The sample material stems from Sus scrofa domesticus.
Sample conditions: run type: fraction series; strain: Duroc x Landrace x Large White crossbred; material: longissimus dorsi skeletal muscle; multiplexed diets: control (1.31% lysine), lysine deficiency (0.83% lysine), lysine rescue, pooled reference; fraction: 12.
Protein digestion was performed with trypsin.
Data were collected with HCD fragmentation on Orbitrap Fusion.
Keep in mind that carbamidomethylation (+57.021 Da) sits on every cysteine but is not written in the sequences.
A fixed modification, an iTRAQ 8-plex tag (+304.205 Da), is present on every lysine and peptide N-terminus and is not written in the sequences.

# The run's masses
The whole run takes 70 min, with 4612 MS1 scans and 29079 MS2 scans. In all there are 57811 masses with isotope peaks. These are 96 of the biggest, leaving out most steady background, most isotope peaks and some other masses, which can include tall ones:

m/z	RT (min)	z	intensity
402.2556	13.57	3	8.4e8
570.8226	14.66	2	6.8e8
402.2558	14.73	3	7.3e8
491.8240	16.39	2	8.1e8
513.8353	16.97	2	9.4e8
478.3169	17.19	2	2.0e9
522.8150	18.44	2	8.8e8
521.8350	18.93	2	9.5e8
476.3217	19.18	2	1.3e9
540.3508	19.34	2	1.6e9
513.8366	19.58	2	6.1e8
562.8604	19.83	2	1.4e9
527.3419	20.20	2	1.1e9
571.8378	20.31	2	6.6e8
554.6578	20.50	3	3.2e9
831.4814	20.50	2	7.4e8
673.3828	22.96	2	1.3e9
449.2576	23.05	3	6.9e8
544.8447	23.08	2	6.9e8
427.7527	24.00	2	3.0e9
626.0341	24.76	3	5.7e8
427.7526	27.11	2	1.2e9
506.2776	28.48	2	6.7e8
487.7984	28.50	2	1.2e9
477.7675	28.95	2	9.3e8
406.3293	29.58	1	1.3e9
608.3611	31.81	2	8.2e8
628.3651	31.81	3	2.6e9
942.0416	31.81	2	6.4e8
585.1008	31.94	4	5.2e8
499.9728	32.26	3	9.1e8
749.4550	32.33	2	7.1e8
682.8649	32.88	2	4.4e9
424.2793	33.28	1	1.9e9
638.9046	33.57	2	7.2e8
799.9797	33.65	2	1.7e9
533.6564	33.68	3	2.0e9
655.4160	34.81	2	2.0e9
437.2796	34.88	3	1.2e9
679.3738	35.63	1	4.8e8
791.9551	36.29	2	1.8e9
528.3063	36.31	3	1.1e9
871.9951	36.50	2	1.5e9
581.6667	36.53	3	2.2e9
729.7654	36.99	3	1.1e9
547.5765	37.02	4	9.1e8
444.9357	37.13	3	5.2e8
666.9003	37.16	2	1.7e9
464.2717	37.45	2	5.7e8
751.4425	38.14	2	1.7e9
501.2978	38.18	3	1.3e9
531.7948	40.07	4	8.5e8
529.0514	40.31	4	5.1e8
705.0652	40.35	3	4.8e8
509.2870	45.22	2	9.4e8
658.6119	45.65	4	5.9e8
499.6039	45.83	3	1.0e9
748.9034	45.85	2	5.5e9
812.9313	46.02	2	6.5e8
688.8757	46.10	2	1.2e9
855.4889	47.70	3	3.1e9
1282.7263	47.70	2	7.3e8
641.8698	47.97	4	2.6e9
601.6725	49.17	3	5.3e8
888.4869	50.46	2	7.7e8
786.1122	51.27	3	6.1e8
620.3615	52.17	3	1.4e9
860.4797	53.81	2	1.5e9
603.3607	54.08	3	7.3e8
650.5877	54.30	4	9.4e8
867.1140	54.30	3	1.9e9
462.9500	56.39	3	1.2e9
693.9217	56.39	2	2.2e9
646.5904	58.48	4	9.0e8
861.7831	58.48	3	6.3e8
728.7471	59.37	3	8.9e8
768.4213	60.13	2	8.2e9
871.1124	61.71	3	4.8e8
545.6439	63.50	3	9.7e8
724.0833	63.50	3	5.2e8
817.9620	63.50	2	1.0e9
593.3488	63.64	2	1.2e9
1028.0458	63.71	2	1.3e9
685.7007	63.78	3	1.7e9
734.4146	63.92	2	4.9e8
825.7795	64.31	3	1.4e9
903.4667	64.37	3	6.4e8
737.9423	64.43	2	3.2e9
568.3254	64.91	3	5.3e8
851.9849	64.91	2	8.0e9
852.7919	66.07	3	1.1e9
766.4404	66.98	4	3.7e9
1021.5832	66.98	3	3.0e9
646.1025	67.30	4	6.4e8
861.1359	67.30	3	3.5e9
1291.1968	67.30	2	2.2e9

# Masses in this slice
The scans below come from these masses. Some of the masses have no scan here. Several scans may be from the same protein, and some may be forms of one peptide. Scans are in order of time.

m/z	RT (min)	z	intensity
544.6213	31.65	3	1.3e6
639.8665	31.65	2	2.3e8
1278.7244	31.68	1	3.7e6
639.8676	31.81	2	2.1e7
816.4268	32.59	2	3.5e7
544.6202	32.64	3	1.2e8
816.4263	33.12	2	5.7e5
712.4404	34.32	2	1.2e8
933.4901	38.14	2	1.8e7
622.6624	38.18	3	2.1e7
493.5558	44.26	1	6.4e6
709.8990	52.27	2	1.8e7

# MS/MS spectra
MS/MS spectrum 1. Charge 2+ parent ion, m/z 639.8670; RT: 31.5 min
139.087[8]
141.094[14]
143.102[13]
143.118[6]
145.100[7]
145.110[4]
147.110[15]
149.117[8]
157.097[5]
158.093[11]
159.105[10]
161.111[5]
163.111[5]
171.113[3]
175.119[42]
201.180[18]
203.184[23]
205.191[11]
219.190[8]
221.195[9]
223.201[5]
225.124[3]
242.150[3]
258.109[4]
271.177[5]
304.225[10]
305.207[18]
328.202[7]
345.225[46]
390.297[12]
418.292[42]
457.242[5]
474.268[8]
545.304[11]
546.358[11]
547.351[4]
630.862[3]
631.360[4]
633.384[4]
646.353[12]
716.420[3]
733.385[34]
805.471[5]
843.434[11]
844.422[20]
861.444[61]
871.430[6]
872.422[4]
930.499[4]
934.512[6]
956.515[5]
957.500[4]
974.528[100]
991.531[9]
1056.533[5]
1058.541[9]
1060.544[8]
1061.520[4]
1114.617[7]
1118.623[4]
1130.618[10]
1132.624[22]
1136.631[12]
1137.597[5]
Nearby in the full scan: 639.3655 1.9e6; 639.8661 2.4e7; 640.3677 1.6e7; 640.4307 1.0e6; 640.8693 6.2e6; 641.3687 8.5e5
Candidate peptides:
1) IQSTAEGIR | 99%
Source protein: Myomesin-1 (MYOM1, A0A480KXA1)
Ions assigned:
y1: 175.119
y3: 345.225
y4: 474.268
y5: 545.304
y6: 646.353
y7: 733.385
y8: 861.444
b2: 546.358
b3: 633.384
b5: 805.471
b6: 934.512
b7: 991.531
y1-NH3: 158.093
y2-NH3: 271.177
y3-NH3: 328.202
y4-NH3: 457.242
y8-H2O: 843.434
y8-NH3: 844.422
b4-H2O: 716.420
prec-H2O^2: 630.862
prec-NH3^2: 631.360
int. GI-CO: 143.118
int. GI: 171.113
int. AEG: 258.109

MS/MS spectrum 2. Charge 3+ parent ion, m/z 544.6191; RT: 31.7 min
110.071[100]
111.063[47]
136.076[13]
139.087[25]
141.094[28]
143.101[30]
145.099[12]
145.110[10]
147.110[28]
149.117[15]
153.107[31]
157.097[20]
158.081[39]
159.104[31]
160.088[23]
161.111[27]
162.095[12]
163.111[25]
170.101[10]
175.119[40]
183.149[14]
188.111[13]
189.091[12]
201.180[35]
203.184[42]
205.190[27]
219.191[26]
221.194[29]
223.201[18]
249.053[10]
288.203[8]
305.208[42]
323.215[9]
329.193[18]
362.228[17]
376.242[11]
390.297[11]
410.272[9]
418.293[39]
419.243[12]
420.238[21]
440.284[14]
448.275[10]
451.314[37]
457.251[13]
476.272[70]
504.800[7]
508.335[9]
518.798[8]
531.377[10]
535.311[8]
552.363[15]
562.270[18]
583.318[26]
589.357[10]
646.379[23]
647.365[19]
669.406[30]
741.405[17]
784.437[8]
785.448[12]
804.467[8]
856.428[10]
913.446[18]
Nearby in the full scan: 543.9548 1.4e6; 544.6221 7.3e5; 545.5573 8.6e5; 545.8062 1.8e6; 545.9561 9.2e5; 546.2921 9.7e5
Candidate peptides:
1) LLASDEHCNLR | 98%
Source protein: Myomesin-1 (MYOM1, A0A480KXA1)
Ions assigned:
y1: 175.119
y2: 288.203
y4: 562.270
b1: 418.293
b2: 531.377
b5: 804.467
a1: 390.297
H immonium: 110.071
cleaved tag: 305.208

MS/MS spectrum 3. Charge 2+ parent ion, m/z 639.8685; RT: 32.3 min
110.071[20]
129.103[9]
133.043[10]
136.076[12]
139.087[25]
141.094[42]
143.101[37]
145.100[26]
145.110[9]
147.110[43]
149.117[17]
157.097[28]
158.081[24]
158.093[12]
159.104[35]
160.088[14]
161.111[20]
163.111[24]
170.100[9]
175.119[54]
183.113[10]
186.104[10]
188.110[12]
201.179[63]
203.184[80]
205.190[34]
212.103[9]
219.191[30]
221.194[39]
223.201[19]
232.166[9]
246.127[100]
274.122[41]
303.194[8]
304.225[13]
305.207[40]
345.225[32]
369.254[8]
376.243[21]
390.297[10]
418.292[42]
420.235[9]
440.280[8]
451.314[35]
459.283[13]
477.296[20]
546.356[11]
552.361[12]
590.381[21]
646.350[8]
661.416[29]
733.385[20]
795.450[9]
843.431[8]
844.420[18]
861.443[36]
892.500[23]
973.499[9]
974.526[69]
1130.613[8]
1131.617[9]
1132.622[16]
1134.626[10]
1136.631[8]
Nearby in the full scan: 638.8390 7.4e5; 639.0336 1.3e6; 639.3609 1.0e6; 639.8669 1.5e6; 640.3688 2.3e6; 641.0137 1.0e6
Same precursor as scan 1. Recurring here: scan 1's b2, y1, y3, y6, y7 and y8.
Candidate peptides:
1) IQSTAEGIR | 99%
Source protein: Myomesin-1 (MYOM1, A0A480KXA1)
Ions assigned:
y1: 175.119
y3: 345.225
y6: 646.350
y7: 733.385
y8: 861.443
b1: 418.292
b2: 546.356
y1-NH3: 158.093
y8-H2O: 843.431
y8-NH3: 844.420
a1: 390.297

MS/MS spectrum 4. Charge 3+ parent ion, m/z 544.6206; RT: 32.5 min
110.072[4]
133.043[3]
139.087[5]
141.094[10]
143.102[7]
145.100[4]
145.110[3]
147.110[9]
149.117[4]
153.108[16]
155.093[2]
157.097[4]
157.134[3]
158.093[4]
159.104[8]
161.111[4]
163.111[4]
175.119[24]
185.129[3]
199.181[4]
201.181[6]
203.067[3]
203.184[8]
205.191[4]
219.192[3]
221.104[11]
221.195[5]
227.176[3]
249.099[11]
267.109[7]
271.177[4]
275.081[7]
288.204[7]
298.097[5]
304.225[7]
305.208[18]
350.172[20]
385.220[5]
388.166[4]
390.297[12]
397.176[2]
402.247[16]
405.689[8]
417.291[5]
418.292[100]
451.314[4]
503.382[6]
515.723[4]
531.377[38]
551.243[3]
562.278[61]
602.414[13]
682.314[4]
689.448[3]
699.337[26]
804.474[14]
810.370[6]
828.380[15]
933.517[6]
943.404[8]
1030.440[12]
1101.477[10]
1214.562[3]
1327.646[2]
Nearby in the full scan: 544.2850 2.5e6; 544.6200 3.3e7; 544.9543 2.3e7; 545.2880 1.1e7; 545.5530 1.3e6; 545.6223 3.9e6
The same precursor as scan 2. Recurring here: that scan's b2, b5, y1, y2 and y4.
Candidate peptides:
1) LLASDEHCNLR | 99%
Source protein: Myomesin-1 (MYOM1, A0A480KXA1)
Ions assigned:
y1: 175.119
y2: 288.204
y3: 402.247
y4: 562.278
y5: 699.337
y5^2: 350.172
y6: 828.380
y7: 943.404
y8: 1030.440
y8^2: 515.723
y9: 1101.477
y9^2: 551.243
y10: 1214.562
b2: 531.377
b3: 602.414
b4: 689.448
b5: 804.474
b6: 933.517
y1-NH3: 158.093
y2-NH3: 271.177
y3-NH3: 385.220
y5-NH3: 682.314
y6-H2O: 810.370
y6-H2O^2: 405.689
a2: 503.382
int. LA-CO: 157.134
int. LA: 185.129
int. SD: 203.067
int. EH-H2O: 249.099
int. EH: 267.109
int. CN: 275.081
int. HC: 298.097
int. CNL: 388.166
H immonium: 110.072
C(cam) immonium: 133.043

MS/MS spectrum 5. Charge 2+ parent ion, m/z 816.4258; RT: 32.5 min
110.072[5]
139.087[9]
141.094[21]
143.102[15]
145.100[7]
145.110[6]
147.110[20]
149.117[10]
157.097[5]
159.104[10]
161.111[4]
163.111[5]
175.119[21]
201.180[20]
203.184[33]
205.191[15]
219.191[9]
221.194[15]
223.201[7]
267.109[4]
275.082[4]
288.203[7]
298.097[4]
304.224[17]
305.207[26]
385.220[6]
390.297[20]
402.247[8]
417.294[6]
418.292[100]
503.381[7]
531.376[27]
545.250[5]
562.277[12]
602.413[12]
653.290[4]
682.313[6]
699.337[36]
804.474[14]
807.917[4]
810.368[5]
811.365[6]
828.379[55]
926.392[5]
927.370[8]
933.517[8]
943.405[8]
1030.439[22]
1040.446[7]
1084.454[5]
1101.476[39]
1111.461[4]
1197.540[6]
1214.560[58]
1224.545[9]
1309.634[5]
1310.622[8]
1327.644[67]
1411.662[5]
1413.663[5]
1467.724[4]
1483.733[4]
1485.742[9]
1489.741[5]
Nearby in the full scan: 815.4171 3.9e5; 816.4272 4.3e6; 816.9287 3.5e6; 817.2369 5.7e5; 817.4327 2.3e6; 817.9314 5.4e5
Same neutral mass as scan 2, in a different charge state. Shared peaks include scan 2's b2, b5, y1, y2 and y4.
Candidate peptides:
1) LLASDEHCNLR | 99%
Source protein: Myomesin-1 (MYOM1, A0A480KXA1)
Ions assigned:
y1: 175.119
y2: 288.203
y3: 402.247
y4: 562.277
y5: 699.337
y6: 828.379
y7: 943.405
y8: 1030.439
y9: 1101.476
y10: 1214.560
b2: 531.376
b3: 602.413
b5: 804.474
b6: 933.517
y3-NH3: 385.220
y4-NH3: 545.250
y5-NH3: 682.313
y6-H2O: 810.368
y9-NH3: 1084.454
y10-NH3: 1197.540
a2: 503.381
prec-NH3^2: 807.917
int. EH: 267.109
int. CN: 275.082
int. HC: 298.097
H immonium: 110.072

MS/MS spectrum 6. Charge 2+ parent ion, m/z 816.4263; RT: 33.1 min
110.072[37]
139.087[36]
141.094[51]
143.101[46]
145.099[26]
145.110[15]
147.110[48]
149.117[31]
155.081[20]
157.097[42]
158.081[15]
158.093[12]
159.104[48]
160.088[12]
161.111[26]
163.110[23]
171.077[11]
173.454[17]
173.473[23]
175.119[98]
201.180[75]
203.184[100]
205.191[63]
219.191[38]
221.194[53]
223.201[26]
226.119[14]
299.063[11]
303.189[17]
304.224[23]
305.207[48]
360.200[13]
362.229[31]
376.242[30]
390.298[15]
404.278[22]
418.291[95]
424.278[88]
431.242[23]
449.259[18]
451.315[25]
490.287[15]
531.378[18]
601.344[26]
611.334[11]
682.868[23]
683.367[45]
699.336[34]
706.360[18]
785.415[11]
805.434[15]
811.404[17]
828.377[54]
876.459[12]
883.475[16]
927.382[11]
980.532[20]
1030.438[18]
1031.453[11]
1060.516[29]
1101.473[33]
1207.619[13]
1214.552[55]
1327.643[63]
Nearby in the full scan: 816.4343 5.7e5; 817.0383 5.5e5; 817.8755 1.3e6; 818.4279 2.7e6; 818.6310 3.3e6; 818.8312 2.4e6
The same precursor as scan 5. Shared peaks include that scan's b2, y1, y5, y6, y8, y9 and y10.
Candidate peptides:
1) LLASDEHCNLR | 99%
Source protein: Myomesin-1 (MYOM1, A0A480KXA1)
Ions assigned:
y1: 175.119
y5: 699.336
y6: 828.377
y8: 1030.438
y9: 1101.473
y10: 1214.552
b1: 418.291
b2: 531.378
y1-NH3: 158.093
b9-NH3: 1327.643
a1: 390.298
H immonium: 110.072

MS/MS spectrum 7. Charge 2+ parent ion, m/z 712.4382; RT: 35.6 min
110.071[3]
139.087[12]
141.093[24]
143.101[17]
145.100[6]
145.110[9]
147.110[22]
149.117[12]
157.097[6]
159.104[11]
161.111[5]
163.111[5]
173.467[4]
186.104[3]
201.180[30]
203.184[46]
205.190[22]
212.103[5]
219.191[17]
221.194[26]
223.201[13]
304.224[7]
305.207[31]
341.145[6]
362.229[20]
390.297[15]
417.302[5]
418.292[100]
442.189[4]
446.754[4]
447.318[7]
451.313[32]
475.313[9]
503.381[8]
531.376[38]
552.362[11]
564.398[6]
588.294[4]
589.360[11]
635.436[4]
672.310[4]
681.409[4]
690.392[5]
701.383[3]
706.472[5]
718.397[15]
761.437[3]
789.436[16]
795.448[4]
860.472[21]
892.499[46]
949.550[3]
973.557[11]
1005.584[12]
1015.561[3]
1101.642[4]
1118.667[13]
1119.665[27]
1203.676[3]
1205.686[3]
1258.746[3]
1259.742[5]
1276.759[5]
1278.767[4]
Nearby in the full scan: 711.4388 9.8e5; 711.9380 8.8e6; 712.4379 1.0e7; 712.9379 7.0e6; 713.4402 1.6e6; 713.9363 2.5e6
Candidate peptides:
1) GLNEAALK | 99%
Source protein: Myomesin-1 (MYOM1, A0A480KXA1)
Ions assigned:
y1: 451.313
y2: 564.398
y3: 635.436
y4: 706.472
y6: 949.550
b1: 362.229
b2: 475.313
b3: 589.360
b4: 718.397
b5: 789.436
b6: 860.472
b7: 973.557
b4-NH3: 701.383
a2: 447.318
a5: 761.437

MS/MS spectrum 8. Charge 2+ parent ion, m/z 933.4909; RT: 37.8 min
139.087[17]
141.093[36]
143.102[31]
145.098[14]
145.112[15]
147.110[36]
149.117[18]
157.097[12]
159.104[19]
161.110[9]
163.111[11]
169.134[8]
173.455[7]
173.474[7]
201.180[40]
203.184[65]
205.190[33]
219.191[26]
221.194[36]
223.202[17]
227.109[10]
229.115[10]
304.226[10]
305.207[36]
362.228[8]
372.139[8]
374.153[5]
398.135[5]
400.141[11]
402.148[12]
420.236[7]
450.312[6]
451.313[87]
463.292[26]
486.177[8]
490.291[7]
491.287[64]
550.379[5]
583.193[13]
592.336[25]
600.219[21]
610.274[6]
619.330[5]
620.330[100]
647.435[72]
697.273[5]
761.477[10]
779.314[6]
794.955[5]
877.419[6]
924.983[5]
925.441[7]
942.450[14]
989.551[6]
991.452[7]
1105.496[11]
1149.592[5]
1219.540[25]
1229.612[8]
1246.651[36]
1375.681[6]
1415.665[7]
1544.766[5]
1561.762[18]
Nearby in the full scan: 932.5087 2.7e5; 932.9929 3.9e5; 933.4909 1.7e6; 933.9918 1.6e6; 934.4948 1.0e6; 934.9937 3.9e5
Candidate peptides:
1) WEPCNNNPVK | 99%
Source protein: Myomesin-1 (MYOM1, A0A480KXA1)
Ions assigned:
y1: 451.313
y2: 550.379
y3: 647.435
y4: 761.477
y6: 989.551
y7: 1149.592
y8: 1246.651
y9: 1375.681
b1: 491.287
b2: 620.330
b4: 877.419
b5: 991.452
b6: 1105.496
b7: 1219.540
b9: 1415.665
y8-NH3: 1229.612
a1: 463.292
a2: 592.336
prec-NH3^2: 924.983
int. PCNN: 486.177
int. PCNNN: 600.219

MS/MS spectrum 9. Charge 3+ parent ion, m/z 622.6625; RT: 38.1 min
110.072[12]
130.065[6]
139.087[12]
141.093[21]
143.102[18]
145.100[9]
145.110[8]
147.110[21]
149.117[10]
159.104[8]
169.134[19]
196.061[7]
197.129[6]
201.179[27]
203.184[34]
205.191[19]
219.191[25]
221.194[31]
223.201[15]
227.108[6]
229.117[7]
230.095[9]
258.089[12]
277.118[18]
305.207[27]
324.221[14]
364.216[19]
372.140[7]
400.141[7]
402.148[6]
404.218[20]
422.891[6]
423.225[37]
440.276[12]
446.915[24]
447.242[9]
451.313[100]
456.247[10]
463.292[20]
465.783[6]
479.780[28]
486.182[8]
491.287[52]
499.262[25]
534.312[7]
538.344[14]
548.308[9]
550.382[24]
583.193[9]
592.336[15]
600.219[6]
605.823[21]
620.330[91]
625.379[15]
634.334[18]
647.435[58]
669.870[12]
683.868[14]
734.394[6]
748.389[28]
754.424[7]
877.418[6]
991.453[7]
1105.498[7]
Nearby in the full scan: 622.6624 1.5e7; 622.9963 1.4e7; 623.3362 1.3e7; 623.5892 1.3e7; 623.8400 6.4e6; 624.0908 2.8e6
Same neutral mass as scan 8, in a different charge state and at about the same time. Shared peaks include that scan's b1, b2, b4, b5, b6, y1, y2 and y3.
Candidate peptides:
1) WEPCNNNPVK | 99%
Source protein: Myomesin-1 (MYOM1, A0A480KXA1)
Ions assigned:
y1: 451.313
y2: 550.382
y3: 647.435
y3^2: 324.221
b1: 491.287
b2: 620.330
b4: 877.418
b5: 991.453
b6: 1105.498
a1: 463.292
a2: 592.336
int. PCNNN: 600.219

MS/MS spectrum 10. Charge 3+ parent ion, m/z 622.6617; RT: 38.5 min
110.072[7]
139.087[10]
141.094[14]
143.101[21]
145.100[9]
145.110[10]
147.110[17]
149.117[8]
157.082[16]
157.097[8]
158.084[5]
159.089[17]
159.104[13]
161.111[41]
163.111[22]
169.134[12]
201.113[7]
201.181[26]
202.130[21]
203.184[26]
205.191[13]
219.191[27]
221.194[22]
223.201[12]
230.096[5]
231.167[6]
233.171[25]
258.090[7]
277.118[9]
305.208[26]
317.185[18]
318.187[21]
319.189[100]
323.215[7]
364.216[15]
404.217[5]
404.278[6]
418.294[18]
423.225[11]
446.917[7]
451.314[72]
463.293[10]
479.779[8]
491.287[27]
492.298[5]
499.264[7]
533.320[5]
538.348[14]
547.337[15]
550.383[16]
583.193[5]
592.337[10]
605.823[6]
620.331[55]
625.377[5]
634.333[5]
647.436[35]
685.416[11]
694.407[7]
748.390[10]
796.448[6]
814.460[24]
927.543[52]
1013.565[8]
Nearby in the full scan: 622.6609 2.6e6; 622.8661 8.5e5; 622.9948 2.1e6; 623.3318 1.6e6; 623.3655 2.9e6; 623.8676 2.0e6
The same precursor as scan 9 and at about the same time. Recurring here: scan 9's b1, b2, y1, y2 and y3.
Candidate peptides:
1) WEPCNNNPVK | 99%
Source protein: Myomesin-1 (MYOM1, A0A480KXA1)
Ions assigned:
y1: 451.314
y2: 550.383
y3: 647.436
b1: 491.287
b2: 620.331
a1: 463.293
a2: 592.337
W immonium: 159.089
cleaved tag: 305.208

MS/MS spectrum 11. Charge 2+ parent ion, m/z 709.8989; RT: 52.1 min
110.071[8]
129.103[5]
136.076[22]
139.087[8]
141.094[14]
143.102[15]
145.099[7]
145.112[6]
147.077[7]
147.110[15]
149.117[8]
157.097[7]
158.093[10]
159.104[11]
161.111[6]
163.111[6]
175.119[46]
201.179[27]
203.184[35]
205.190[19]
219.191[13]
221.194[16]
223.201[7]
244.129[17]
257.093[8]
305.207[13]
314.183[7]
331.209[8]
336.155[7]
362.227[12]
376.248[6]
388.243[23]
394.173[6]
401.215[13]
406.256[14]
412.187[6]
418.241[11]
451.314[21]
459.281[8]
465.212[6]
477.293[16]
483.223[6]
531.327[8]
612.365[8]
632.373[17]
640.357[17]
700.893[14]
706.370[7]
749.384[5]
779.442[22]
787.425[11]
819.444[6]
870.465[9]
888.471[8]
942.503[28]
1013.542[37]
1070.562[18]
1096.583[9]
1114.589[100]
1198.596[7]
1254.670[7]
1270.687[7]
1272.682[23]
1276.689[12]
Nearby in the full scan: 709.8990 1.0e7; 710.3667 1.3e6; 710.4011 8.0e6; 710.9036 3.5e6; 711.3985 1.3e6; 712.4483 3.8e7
Candidate peptides:
1) TAYFTISGVR | 99%
Source protein: Myomesin-1 (MYOM1, A0A480KXA1)
Ions assigned:
y1: 175.119
y3: 331.209
y4: 418.241
y5: 531.327
y6: 632.373
y7: 779.442
y8: 942.503
y9: 1013.542
b1: 406.256
b2: 477.293
b3: 640.357
b4: 787.425
b5: 888.471
y1-NH3: 158.093
y3-NH3: 314.183
y4-NH3: 401.215
b5-H2O: 870.465
a3: 612.365
prec-H2O^2: 700.893
int. SGV: 244.129
int. YFT-H2O: 394.173
int. YFT: 412.187
int. AYFT: 483.223
Y immonium: 136.076

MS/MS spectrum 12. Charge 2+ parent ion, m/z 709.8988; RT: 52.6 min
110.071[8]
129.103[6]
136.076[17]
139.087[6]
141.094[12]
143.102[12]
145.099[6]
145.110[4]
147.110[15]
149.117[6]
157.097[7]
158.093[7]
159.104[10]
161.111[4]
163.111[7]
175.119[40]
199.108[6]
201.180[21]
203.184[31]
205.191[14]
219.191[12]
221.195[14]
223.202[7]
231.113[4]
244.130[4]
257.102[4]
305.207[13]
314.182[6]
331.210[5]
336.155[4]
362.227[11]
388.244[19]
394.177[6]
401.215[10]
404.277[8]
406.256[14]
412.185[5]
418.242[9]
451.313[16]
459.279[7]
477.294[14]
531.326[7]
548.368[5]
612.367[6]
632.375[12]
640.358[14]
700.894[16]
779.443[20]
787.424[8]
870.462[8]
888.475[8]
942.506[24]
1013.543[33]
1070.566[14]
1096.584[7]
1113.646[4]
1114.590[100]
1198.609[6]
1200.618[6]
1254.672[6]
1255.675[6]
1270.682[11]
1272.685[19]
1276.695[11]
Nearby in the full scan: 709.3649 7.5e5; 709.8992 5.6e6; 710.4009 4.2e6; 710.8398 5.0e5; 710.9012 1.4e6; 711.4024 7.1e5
The same precursor as scan 11 and at about the same time. Recurring here: scan 11's y1, y3, y4, y5, y6, y7, y8 and y9.
Candidate peptides:
1) TAYFTISGVR | 99%
Source protein: Myomesin-1 (MYOM1, A0A480KXA1)
Ions assigned:
y1: 175.119
y3: 331.210
y4: 418.242
y5: 531.326
y6: 632.375
y7: 779.443
y8: 942.506
y9: 1013.543
b2: 477.294
b3: 640.358
b4: 787.424
b5: 888.475
y1-NH3: 158.093
y3-NH3: 314.182
y4-NH3: 401.215
b5-H2O: 870.462
a3: 612.367
prec-H2O^2: 700.894
int. SGV: 244.130
int. YFT-H2O: 394.177
int. YFT: 412.185
Y immonium: 136.076

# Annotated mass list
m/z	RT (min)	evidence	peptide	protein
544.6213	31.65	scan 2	LLASDEHCNLR	MYOM1
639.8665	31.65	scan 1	IQSTAEGIR	MYOM1
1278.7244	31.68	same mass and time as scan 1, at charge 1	IQSTAEGIR	MYOM1
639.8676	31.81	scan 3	IQSTAEGIR	MYOM1
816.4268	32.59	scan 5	LLASDEHCNLR	MYOM1
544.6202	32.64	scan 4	LLASDEHCNLR	MYOM1
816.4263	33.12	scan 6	LLASDEHCNLR	MYOM1
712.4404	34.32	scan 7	GLNEAALK	MYOM1
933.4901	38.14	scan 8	WEPCNNNPVK	MYOM1
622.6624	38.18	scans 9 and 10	WEPCNNNPVK	MYOM1
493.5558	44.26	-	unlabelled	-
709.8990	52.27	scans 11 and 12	TAYFTISGVR	MYOM1

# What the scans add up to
- Scans 1, 2, 3, 4, 5, 6, 7, 8, 9, 10, 11 and 12: 5 peptides of Myomesin-1 (MYOM1, A0A480KXA1). These scans cover residues 751-760, 1057-1064, 1436-1444, 1580-1590 and 1596-1605 of its 1656 residues.